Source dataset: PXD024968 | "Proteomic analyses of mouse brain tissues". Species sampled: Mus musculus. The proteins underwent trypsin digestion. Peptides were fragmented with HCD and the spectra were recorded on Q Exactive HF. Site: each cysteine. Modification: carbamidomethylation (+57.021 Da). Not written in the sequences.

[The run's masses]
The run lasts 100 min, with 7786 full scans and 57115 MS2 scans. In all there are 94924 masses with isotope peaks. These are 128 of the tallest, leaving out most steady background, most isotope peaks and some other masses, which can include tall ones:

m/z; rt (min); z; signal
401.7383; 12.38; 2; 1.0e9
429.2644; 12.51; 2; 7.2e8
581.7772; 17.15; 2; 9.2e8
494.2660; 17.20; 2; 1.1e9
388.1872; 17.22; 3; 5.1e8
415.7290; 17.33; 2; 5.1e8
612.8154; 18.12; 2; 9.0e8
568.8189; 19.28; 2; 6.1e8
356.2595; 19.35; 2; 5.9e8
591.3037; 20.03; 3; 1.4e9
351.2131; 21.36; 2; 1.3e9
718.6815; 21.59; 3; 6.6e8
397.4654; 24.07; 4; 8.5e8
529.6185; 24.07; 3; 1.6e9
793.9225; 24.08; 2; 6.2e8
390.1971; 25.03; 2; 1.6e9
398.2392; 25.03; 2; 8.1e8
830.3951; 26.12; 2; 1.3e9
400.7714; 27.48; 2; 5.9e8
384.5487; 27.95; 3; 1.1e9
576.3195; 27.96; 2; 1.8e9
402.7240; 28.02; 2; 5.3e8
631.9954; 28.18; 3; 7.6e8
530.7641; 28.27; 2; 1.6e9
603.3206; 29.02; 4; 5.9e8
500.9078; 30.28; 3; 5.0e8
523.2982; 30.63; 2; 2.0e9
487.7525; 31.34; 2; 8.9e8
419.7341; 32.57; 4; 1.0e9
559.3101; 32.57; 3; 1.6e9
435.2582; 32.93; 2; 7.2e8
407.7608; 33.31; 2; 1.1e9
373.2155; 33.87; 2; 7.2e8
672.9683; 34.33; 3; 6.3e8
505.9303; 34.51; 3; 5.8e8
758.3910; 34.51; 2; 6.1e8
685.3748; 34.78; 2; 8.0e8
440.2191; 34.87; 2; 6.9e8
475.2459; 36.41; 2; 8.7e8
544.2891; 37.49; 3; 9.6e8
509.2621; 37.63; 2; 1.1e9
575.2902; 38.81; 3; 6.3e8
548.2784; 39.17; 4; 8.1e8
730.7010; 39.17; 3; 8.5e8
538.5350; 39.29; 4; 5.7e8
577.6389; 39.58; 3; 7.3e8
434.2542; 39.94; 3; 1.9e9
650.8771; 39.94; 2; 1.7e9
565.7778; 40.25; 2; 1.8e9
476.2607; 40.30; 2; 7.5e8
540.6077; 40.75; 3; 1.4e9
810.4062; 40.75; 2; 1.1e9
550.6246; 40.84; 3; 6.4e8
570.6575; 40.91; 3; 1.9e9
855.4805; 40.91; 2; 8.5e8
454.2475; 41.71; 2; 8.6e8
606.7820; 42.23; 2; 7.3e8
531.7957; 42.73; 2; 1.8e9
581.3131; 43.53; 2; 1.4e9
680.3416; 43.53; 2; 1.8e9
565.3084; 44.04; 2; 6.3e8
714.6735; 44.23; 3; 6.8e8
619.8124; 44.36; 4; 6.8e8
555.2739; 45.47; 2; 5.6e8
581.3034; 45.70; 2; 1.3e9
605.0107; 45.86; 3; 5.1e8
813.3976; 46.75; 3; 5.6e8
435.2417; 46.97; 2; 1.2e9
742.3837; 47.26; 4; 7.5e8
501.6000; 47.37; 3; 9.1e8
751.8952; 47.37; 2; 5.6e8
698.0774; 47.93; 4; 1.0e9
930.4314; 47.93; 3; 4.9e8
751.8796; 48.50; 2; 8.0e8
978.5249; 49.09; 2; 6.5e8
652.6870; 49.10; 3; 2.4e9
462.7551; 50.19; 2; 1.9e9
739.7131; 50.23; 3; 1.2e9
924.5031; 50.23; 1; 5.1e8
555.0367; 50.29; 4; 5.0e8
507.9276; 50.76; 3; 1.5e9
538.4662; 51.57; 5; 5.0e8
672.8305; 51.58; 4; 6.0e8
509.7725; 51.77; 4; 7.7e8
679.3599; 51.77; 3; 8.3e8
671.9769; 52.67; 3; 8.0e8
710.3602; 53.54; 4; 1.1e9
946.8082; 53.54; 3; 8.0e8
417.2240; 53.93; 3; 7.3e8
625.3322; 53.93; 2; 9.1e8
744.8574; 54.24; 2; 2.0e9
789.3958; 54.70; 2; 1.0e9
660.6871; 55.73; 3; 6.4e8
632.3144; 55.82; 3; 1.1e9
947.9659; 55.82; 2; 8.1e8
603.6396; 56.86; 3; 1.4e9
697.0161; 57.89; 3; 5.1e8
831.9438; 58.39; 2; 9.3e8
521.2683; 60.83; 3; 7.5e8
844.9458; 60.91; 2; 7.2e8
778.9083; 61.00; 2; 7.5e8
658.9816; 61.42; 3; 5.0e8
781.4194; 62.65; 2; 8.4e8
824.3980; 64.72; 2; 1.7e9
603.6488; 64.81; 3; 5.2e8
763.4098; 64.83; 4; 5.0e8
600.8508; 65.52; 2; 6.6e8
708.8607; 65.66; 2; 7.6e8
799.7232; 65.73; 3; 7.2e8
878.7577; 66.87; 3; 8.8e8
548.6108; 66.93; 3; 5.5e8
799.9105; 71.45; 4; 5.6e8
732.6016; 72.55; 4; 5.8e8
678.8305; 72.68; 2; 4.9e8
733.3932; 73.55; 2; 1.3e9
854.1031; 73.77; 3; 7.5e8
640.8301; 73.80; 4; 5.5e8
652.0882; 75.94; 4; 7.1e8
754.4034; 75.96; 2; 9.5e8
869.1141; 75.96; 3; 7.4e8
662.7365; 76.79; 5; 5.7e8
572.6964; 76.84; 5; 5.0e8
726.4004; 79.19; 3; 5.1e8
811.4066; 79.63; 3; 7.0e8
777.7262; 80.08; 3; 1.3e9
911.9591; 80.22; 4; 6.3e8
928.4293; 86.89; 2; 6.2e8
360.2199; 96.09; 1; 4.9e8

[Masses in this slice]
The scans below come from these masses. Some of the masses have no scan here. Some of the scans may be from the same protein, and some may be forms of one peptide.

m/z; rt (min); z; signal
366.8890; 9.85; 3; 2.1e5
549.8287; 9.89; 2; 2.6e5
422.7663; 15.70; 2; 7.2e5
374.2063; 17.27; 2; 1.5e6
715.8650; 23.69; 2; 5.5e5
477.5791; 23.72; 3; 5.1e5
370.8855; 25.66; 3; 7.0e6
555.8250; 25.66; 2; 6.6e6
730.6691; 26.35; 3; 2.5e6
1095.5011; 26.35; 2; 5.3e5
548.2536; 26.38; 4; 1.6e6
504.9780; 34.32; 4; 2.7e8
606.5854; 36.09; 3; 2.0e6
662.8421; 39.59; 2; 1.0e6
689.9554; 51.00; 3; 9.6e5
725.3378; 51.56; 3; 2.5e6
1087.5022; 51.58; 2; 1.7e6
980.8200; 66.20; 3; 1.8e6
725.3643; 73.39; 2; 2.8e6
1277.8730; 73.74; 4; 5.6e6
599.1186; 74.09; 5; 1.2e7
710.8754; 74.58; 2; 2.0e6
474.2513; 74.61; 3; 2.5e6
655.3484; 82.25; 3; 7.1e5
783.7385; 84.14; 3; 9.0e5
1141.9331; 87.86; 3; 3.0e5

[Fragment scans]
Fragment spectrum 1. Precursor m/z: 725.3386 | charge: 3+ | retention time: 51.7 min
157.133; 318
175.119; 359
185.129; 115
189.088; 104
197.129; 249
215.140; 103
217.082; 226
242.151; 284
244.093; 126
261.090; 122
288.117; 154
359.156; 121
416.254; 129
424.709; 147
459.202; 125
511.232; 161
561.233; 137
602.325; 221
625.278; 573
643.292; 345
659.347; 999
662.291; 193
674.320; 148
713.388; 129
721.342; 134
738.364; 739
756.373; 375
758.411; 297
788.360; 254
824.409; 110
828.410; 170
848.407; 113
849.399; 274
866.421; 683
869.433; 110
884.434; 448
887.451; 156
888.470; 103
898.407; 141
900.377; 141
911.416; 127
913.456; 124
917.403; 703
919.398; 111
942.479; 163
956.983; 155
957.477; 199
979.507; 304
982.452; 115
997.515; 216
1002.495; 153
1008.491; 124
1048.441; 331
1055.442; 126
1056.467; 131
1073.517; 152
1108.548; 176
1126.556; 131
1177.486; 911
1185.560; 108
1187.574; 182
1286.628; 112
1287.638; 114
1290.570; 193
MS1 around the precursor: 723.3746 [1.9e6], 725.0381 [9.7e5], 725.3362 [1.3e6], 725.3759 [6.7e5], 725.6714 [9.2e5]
Rank 1: KMEGDLNEMEIQLNH(+15.99)SNR (confidence 70%); or none of these (confidence 30%)
Annotated peaks: 175.119 = y1; 242.151 = internal-IQ; 244.093 = internal-NE; 261.090 = internal-ME; 459.202 = b8 2+; 511.232 = y4-H2O; 561.233 = b5; 625.278 = y5-H2O; 643.292 = y5; 674.320 = b6; 738.364 = y6-H2O; 756.373 = y6; 788.360 = b7; 866.421 = y7-H2O; 884.434 = y7; 900.377 = b8-NH3; 917.403 = b8; 979.507 = y8-H2O; 997.515 = y8; 1048.441 = b9; 1108.548 = y9-H2O; 1126.556 = y9; 1177.486 = b10; 1290.570 = b11

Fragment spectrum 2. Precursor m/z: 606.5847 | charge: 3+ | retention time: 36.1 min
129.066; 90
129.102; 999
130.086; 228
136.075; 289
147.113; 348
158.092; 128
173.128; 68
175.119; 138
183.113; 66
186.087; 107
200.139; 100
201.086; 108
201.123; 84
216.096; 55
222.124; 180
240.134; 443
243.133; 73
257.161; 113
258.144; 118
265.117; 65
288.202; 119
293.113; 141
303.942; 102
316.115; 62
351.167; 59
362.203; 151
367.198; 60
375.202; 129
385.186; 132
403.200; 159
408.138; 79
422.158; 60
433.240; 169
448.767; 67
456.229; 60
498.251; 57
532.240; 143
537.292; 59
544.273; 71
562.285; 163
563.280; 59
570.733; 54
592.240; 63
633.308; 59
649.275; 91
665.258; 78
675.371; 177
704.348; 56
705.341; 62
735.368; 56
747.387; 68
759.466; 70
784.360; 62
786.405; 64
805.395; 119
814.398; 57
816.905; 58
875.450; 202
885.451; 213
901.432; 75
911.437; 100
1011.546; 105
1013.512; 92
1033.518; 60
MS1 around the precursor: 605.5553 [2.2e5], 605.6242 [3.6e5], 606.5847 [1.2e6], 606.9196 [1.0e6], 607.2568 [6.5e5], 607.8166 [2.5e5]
Rank 1: no reliable match

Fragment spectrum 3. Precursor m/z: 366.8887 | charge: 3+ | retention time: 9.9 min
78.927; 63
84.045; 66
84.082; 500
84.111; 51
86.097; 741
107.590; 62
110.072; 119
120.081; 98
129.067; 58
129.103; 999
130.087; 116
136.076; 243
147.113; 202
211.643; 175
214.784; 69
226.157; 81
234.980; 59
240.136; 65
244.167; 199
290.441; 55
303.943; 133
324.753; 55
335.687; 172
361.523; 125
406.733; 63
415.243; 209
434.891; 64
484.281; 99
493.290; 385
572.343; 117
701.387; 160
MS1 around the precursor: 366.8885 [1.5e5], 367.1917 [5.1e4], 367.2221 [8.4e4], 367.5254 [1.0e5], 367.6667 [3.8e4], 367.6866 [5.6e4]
Rank 1: LGVKEEAKPK (confidence 99%)
Annotated peaks: 84.045 = immonium E-H2O; 84.082 = immonium K-NH3; 86.097 = immonium L/I; 129.103 = y1-H2O; 130.087 = y1-NH3; 147.113 = y1; 226.157 = y2-H2O; 244.167 = y2; 406.733 = y7-NH3 2+; 415.243 = y7 2+; 484.281 = y9-H2O 2+; 493.290 = y9 2+; 572.343 = y5; 701.387 = y6

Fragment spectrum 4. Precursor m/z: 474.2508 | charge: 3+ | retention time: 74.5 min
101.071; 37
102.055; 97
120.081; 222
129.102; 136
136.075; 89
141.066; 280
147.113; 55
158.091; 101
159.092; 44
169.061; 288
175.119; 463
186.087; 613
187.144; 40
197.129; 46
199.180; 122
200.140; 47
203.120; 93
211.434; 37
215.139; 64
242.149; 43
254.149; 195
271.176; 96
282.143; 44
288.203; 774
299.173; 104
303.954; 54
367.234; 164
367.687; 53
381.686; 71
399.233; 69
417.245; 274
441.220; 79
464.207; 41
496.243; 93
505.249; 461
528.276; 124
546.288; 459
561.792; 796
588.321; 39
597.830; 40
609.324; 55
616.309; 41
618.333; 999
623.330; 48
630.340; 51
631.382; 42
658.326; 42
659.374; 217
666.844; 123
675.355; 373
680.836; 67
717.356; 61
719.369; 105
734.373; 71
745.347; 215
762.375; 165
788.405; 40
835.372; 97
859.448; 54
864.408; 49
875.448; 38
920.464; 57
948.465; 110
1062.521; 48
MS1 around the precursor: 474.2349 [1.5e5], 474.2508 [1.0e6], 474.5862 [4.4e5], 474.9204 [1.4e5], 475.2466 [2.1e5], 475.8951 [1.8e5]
Rank 1: ANLLQAEIEELR with a sodium ion in place of a proton (+21.982 Da) (unlocalised) (confidence 90%)
Annotated peaks: 101.071 = immonium Q; 102.055 = immonium E; 158.091 = a2; 169.061 = b2-NH3; 175.119 = y1; 186.087 = b2; 242.149 = internal-LQ; 271.176 = a3; 282.143 = b3-NH3; 288.203 = y2; 299.173 = b3; 399.233 = y3-H2O; 417.245 = y3; 441.220 = y7 2+; 496.243 = y8-H2O 2+; 505.249 = y8 2+; 528.276 = y4-H2O; 546.288 = y4; 561.792 = y9 2+; 609.324 = y10-H2O 2+; 618.333 = y10 2+; 659.374 = y5; 666.844 = y11-NH3 2+; 675.355 = y11 2+; 745.347 = b7-NH3; 762.375 = b7; 864.408 = y7-NH3

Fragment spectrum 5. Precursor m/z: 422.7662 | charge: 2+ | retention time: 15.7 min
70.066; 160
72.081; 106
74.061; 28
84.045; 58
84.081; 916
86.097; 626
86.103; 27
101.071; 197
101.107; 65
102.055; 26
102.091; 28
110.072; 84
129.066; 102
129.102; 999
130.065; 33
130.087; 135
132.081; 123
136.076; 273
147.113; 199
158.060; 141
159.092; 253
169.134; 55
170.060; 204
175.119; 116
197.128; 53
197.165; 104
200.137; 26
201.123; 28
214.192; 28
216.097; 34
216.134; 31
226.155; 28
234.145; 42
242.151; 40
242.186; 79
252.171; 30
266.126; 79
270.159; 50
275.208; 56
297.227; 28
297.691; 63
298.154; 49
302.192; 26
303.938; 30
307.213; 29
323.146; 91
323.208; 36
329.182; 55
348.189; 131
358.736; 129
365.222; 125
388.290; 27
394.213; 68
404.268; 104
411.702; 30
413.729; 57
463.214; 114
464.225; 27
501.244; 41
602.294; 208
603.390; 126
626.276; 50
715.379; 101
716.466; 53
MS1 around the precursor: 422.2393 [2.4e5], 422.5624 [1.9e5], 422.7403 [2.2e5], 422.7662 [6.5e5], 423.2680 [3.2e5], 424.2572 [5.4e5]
Rank 1: GALSQLKK (confidence 99%)
Annotated peaks: 84.045 = immonium Q-NH3; 84.081 = immonium K-NH3; 86.097 = immonium L/I; 101.071 = a2; 101.107 = immonium K; 129.066 = b2; 129.102 = y1-H2O; 130.087 = y1-NH3; 147.113 = y1; 242.151 = b3; 275.208 = y2; 302.192 = y5 2+; 329.182 = b4; 358.736 = y6 2+; 388.290 = y3; 603.390 = y5; 716.466 = y6

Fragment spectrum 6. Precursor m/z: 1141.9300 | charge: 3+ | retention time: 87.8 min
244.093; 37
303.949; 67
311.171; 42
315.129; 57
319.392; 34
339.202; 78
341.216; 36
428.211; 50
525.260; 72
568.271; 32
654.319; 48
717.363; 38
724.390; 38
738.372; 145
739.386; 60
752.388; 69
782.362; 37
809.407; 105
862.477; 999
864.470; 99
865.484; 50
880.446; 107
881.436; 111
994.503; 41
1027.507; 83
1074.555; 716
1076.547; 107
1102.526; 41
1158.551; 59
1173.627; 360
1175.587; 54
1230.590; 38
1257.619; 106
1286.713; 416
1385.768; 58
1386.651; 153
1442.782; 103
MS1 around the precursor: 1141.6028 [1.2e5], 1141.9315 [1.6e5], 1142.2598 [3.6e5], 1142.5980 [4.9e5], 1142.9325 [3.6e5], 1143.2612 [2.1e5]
Rank 1: ALQDPNVAAFMVEPIQGEAGVIVPDPGYLTGVR (confidence 90%)
Annotated peaks: 244.093 = internal-QD; 311.171 = internal-PNV; 315.129 = internal-QGE; 339.202 = internal-PIQ; 341.216 = internal-AGVI; 428.211 = b4; 525.260 = b5; 738.372 = b7; 809.407 = b8; 862.477 = y8; 880.446 = b9; 1027.507 = b10; 1074.555 = y10; 1158.551 = b11; 1173.627 = y11; 1257.619 = b12; 1286.713 = y12; 1385.768 = y13; 1386.651 = b13; 1442.782 = y14

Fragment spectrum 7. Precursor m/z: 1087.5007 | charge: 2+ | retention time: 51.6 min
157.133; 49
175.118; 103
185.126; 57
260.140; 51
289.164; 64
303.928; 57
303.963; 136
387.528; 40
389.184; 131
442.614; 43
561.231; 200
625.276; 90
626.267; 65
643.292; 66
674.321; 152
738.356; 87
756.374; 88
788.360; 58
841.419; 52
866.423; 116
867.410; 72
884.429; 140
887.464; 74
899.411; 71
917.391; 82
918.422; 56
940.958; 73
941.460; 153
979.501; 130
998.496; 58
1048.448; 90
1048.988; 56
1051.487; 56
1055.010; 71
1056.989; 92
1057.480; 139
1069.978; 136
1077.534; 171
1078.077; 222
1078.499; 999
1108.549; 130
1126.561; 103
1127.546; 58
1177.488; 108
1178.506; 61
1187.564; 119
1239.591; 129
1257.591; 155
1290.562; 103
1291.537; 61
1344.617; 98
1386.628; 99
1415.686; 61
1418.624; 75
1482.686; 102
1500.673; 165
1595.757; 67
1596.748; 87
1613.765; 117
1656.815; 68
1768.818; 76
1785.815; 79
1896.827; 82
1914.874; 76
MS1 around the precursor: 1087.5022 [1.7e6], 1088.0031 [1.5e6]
Rank 1: KMEGDLNEMEIQLNH(+15.99)SNR (confidence 99%)
Annotated peaks: 175.118 = y1; 260.140 = b2; 289.164 = y2; 389.184 = b3; 561.231 = b5; 625.276 = y5-H2O; 626.267 = y5-NH3; 643.292 = y5; 674.321 = b6; 738.356 = y6-H2O; 756.374 = y6; 788.360 = b7; 866.423 = y7-H2O; 867.410 = y7-NH3; 884.429 = y7; 917.391 = b8; 979.501 = y8-H2O; 1048.448 = b9; 1078.499 = precursor-H2O 2+; 1108.549 = y9-H2O; 1126.561 = y9; 1177.488 = b10; 1239.591 = y10-H2O; 1257.591 = y10; 1290.562 = b11; 1386.628 = y11; 1418.624 = b12; 1482.686 = y12-H2O; 1500.673 = y12; 1595.757 = y13-H2O; 1596.748 = y13-NH3; 1613.765 = y13; 1768.818 = y15-NH3; 1785.815 = y15; 1896.827 = y16-H2O; 1914.874 = y16

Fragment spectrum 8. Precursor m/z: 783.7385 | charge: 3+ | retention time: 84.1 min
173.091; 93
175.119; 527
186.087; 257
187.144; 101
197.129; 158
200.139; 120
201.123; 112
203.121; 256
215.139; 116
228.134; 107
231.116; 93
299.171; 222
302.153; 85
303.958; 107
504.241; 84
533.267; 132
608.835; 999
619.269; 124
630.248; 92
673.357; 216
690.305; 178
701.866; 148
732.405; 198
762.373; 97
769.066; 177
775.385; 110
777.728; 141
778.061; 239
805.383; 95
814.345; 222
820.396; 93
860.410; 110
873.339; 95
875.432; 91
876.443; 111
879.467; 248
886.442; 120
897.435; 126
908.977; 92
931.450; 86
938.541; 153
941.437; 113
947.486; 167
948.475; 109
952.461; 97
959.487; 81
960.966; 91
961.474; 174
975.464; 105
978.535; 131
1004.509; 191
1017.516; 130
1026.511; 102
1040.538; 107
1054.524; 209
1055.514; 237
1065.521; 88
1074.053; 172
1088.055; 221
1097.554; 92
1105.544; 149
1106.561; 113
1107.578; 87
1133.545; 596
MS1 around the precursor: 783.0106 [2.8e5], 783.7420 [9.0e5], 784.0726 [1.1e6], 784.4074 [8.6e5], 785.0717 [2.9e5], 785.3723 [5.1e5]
Compared with scan 4, the neutral mass is about 928.46 Da heavier. The peaks in common include scan 4's b2, b3, b7 and y1.
Rank 1: ANLLQAEIEELRATLEQTER and a sodium ion in place of a proton (+21.982 Da), position not fixed by the fragments (confidence 90%)
Annotated peaks: 173.091 = internal-AT; 175.119 = y1; 186.087 = b2; 187.144 = internal-TL-CO; 197.129 = internal-TL-H2O; 200.139 = internal-NL-CO; 215.139 = internal-TL; 228.134 = internal-NL; 299.171 = b3; 533.267 = y4; 608.835 = y10 2+; 673.357 = y11 2+; 701.866 = b12 2+; 762.373 = b7; 777.728 = precursor-H2O 3+; 778.061 = precursor-NH3 3+; 876.443 = y7; 908.977 = b16 2+; 947.486 = y8; 960.966 = y16-NH3 2+; 961.474 = y16-NH3 2+ isotope; 1004.509 = b9; 1017.516 = y17-NH3 2+; 1074.053 = y18-NH3 2+; 1088.055 = b19 2+; 1105.544 = a10; 1133.545 = b10

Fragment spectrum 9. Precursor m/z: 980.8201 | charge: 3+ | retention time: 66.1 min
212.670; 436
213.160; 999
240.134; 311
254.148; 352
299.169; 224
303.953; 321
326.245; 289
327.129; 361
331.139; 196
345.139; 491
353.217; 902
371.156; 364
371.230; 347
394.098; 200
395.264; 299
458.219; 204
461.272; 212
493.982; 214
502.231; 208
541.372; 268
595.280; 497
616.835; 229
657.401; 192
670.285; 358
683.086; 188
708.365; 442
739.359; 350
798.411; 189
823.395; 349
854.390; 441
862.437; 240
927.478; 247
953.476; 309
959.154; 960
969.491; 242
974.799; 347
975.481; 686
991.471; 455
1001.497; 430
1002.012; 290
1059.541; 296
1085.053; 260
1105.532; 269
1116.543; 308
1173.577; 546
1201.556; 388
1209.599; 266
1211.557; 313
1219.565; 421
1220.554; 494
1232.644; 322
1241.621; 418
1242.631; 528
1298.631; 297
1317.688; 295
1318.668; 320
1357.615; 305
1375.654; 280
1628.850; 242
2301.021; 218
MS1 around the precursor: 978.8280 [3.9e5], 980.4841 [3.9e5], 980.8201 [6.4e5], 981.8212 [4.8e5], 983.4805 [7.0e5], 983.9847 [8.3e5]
Rank 1: DTQLHLDDALRGQ(+0.98)EDLKEQLAM(+15.99)VER (confidence 55%); or DTQLHLDDALRGQEDLKEQLAM(+15.99)VER via the M+1 peak (confidence 20%); or none of these (confidence 25%)
The 1 Da shift has two readings: isotope or deamidation.
Annotated peaks under the best match: 327.129 = b3-H2O; 345.139 = b3; 353.217 = internal-LKE-H2O; 371.230 = internal-LKE; 458.219 = b4; 595.280 = b5; 616.835 = y10 2+; 708.365 = b6; 823.395 = b7; 862.437 = y7; 927.478 = y8-CH4SO; 974.799 = precursor-H2O 3+; 975.481 = b17 2+; 991.471 = y8; 1002.012 = y17 2+; 1059.541 = y18 2+; 1105.532 = b10-NH3; 1173.577 = y20 2+; 1232.644 = y10; 1298.631 = y22 2+

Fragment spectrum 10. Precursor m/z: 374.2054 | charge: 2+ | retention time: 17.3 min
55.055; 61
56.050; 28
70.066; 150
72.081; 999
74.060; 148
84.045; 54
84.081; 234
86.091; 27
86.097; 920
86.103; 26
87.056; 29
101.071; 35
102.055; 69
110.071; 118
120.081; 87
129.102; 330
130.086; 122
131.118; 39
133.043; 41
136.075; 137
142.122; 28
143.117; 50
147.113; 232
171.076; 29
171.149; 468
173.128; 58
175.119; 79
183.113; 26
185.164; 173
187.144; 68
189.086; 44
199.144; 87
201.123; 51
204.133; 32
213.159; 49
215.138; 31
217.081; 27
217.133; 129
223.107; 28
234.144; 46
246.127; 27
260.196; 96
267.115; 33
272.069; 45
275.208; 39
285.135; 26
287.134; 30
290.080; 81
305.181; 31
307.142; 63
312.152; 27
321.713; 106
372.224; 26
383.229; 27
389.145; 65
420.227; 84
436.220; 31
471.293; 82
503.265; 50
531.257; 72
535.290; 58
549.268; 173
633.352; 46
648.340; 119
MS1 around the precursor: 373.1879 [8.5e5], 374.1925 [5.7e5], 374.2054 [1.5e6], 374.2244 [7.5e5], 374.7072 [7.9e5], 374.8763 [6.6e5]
Rank 1: TIPMTGK (confidence 98%)
Annotated peaks: 70.066 = immonium P; 74.060 = a1; 84.081 = immonium K-NH3; 86.097 = immonium L/I; 129.102 = y1-H2O; 130.086 = y1-NH3; 147.113 = y1; 187.144 = a2; 204.133 = y2; 215.138 = b2; 305.181 = y3; 436.220 = y4

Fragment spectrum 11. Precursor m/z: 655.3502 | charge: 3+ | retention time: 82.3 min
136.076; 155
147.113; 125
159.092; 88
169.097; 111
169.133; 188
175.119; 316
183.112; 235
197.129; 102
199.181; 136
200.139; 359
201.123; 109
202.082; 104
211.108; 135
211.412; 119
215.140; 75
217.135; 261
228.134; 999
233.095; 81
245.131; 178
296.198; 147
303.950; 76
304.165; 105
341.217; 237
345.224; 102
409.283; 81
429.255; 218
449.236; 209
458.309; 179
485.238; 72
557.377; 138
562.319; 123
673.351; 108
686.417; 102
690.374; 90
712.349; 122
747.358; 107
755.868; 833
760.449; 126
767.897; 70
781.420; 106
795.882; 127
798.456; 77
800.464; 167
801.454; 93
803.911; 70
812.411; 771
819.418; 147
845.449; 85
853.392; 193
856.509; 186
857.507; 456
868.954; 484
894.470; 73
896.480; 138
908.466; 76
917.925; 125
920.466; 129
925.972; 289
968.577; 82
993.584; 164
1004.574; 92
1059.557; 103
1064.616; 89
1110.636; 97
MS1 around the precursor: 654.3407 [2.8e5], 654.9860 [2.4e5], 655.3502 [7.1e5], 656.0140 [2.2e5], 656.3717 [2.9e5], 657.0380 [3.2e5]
Rank 1: LNIISNLDCVNEVIGIR with a sodium ion in place of a proton (+21.982 Da); the site is not settled (confidence 90%)
Annotated peaks: 175.119 = y1; 183.112 = internal-IS-H2O; 200.139 = a2; 201.123 = internal-IS; 202.082 = internal-SN; 211.108 = b2-NH3; 228.134 = b2; 341.217 = b3; 345.224 = y3; 458.309 = y4; 557.377 = y5; 686.417 = y6; 712.349 = y12 2+; 747.358 = y13-NH3 2+; 755.868 = y13 2+; 800.464 = y7; 812.411 = y14 2+; 868.954 = y15 2+; 925.972 = y16 2+; 1059.557 = y9

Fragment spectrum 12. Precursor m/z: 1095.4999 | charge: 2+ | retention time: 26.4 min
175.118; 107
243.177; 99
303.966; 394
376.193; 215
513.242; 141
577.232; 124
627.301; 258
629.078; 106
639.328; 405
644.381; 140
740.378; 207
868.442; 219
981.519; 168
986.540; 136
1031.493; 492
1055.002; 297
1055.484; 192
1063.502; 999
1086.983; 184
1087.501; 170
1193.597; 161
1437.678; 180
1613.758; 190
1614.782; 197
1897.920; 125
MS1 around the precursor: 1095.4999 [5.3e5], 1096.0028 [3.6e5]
Against scan 7, the neutral mass is about 16.00 Da heavier. The peaks in common include scan 7's y1 and y13. Moved by the same mass: scan 7's b5 to 577.232.
Rank 1: KM(+15.99)EGDLNEM(+15.99)EIQLNHSNR (confidence 90%)
Annotated peaks: 175.118 = y1; 376.193 = y3; 577.232 = b5; 627.301 = y5; 740.378 = y6; 868.442 = y7; 981.519 = y8; 1063.502 = precursor-CH4SO 2+; 1086.983 = precursor-NH3 2+; 1193.597 = y10-CH4SO; 1613.758 = y13

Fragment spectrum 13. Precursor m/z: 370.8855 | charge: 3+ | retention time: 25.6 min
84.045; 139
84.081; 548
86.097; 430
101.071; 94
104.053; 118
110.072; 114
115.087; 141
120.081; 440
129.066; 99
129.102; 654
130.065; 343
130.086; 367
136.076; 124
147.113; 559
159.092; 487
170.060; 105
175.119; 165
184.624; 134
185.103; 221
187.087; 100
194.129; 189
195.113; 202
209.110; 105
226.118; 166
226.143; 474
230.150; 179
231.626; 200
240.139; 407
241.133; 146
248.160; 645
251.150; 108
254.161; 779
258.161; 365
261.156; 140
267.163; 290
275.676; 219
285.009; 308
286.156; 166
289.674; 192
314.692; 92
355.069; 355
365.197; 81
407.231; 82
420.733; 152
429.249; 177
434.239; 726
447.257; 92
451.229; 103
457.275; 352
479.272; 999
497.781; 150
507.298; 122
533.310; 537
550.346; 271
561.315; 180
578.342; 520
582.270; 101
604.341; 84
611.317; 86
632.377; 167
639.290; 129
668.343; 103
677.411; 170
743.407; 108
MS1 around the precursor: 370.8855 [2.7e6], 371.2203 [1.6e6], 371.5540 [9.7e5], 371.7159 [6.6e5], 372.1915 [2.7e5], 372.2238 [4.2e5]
Rank 1: PRPQVVWTK (confidence 90%)
Annotated peaks: 84.045 = immonium Q-NH3; 84.081 = immonium K-NH3; 101.071 = immonium Q; 129.102 = y1-H2O; 130.086 = y1-NH3; 147.113 = y1; 159.092 = immonium W; 209.110 = y3-NH3 2+; 226.118 = internal-PQ; 230.150 = y2-H2O; 231.626 = b4-NH3 2+; 240.139 = b4 2+; 248.160 = y2; 254.161 = b2; 258.161 = internal-VW-CO; 286.156 = internal-VW; 289.674 = b5 2+; 420.733 = y7-NH3 2+; 429.249 = y7 2+; 434.239 = y3; 479.272 = b4; 507.298 = y8 2+; 533.310 = y4; 550.346 = a5; 561.315 = b5-NH3; 578.342 = b5; 632.377 = y5; 677.411 = b6; 743.407 = y6-NH3

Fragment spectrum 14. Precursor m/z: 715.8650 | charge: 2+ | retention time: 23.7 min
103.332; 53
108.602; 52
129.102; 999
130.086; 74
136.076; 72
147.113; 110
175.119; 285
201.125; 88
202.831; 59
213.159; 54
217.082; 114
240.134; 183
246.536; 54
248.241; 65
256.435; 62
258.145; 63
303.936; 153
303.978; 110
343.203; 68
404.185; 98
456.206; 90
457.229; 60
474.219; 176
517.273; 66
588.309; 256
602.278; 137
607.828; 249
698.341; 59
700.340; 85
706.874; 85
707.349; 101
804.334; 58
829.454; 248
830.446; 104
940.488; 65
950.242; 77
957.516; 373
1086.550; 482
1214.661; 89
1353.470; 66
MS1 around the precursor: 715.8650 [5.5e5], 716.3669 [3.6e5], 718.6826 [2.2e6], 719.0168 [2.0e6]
Rank 1: SEKEQLQALNDR (confidence 99%)
Annotated peaks: 175.119 = y1; 217.082 = b2; 240.134 = internal-EK-H2O; 258.145 = internal-EK; 404.185 = y3; 456.206 = b4-H2O; 474.219 = b4; 517.273 = y4; 588.309 = y5; 602.278 = b5; 607.828 = y10 2+; 698.341 = b6-NH3; 707.349 = precursor-NH3 2+; 829.454 = y7; 940.488 = y8-NH3; 957.516 = y8; 1086.550 = y9

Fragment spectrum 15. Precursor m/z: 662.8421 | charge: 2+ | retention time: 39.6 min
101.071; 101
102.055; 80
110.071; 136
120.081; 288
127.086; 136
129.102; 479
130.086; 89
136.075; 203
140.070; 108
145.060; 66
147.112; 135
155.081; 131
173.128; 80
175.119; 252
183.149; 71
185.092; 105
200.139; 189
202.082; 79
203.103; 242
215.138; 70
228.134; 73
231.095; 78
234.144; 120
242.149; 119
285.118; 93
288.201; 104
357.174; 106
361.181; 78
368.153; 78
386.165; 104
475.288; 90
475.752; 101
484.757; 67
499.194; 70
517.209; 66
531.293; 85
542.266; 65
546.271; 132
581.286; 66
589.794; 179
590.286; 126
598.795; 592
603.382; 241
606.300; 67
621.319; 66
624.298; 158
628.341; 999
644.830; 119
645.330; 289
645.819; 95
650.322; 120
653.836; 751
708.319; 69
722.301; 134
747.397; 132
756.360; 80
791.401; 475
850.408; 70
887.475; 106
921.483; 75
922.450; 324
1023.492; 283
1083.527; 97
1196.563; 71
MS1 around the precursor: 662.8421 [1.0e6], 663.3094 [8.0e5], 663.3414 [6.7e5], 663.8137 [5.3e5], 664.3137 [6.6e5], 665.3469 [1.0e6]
Rank 1: LQDLVDKLQSK + a calcium ion in place of two protons (+37.947 Da) (site open) (confidence 90%)
Annotated peaks: 101.071 = immonium Q; 129.102 = y1-H2O; 130.086 = y1-NH3; 147.112 = y1; 234.144 = y2; 242.149 = b2; 357.174 = b3; 475.288 = y4; 475.752 = y8-H2O 2+; 484.757 = y8 2+; 542.266 = y9 2+; 546.271 = b9 2+; 581.286 = b10-NH3 2+; 589.794 = b10 2+; 603.382 = y5; 606.300 = y10 2+; 653.836 = precursor-H2O 2+; 722.301 = b6; 756.360 = y6; 850.408 = b7; 1083.527 = y9

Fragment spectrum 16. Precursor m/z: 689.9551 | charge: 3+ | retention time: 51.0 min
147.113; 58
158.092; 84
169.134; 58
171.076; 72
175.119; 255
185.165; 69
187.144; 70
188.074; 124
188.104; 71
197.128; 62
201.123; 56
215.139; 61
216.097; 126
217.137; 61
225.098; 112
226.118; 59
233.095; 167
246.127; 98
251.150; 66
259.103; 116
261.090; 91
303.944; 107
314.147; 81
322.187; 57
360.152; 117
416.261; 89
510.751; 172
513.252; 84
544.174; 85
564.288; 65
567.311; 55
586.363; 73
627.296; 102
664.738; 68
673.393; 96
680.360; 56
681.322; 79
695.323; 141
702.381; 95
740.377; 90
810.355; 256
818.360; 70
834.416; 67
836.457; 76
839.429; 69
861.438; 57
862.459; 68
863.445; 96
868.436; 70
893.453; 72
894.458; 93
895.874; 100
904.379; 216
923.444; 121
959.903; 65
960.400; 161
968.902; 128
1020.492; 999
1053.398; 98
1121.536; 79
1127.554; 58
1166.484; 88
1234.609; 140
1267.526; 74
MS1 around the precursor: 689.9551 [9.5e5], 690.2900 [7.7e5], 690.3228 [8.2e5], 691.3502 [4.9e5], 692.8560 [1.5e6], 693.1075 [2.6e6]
Against scan 12, this peptide measures about 122.14 Da lighter. The peaks in common include that scan's y1, y5, y6 and y7.
Rank 1: MEGDLNEMEIQLNHSNR plus a calcium ion in place of two protons (+37.947 Da), site not determined (confidence 90%)
Annotated peaks: 158.092 = y1-NH3; 175.119 = y1; 233.095 = a2; 261.090 = b2; 314.147 = y5 2+; 513.252 = y4; 627.296 = y5; 740.377 = y6; 818.360 = y13 2+; 868.436 = y7; 895.874 = y15-NH3 2+; 904.379 = y15 2+; 959.903 = y16-H2O 2+; 960.400 = y16-NH3 2+; 968.902 = y16 2+

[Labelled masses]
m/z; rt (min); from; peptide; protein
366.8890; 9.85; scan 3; LGVKEEAKPK; Nefh
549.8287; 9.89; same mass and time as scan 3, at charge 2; LGVKEEAKPK; Nefh
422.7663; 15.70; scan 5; GALSQLKK; Kera
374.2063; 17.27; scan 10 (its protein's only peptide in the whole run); TIPMTGK; Topaz1 (rests on one peptide)
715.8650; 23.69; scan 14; SEKEQLQALNDR; Nefh
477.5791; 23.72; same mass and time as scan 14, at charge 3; SEKEQLQALNDR; Nefh
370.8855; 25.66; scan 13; PRPQVVWTK; Mybpc2
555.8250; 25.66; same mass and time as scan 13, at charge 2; PRPQVVWTK; Mybpc2
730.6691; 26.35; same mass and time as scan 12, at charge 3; KM(+15.99)EGDLNEM(+15.99)EIQLNHSNR; Myh1 (or a close relative)
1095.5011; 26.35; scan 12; KM(+15.99)EGDLNEM(+15.99)EIQLNHSNR; Myh1 (or a close relative)
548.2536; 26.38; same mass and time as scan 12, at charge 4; KM(+15.99)EGDLNEM(+15.99)EIQLNHSNR; Myh1 (or a close relative)
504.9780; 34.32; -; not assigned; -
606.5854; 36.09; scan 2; not assigned; -
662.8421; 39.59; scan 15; LQDLVDKLQSK and a calcium ion in place of two protons (+37.947 Da), position not fixed by the fragments; Myh1
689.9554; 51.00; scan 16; MEGDLNEMEIQLNHSNR with a calcium ion in place of two protons (+37.947 Da); the site is not settled; Myh1 (or a close relative)
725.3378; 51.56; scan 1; KMEGDLNEMEIQLNH(+15.99)SNR (uncertain); Myh1 (or a close relative), if the peptide is right
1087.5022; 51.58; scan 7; KMEGDLNEMEIQLNH(+15.99)SNR; Myh1 (or a close relative)
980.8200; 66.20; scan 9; DTQLHLDDALRGQ(+0.98)EDLKEQLAM(+15.99)VER (uncertain); Myh1 (or a close relative), if the peptide is right
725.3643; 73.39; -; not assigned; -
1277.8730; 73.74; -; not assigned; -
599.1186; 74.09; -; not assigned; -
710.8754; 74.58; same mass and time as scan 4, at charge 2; ANLLQAEIEELR with a sodium ion in place of a proton (+21.982 Da) (unlocalised); Myh1 (or a close relative)
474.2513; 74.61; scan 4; ANLLQAEIEELR and a sodium ion in place of a proton (+21.982 Da), position not fixed by the fragments; Myh1 (or a close relative)
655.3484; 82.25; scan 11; LNIISNLDCVNEVIGIR + a sodium ion in place of a proton (+21.982 Da) (site open); Ppp2r1a (or a close relative)
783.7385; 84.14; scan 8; ANLLQAEIEELRATLEQTER with a sodium ion in place of a proton (+21.982 Da) (unlocalised); Myh1 (or a close relative)
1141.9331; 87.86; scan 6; ALQDPNVAAFMVEPIQGEAGVIVPDPGYLTGVR; Oat

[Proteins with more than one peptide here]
- Scans 3 and 14: 2 peptides of Neurofilament heavy polypeptide (Nefh, P19246). These scans cover residues 94-105 and 973-982 of its 1090 residues.
- Scans 4, 7, 8, 12, 15 and 16: 5 peptides of Myosin-1 (Myh1, Q5SX40). These scans cover residues 1624-1641, 1685-1704 and 1871-1881 of its 1942 residues. 4 of the peptides could also come from a close relative. Scans 1 and 9 may belong here too.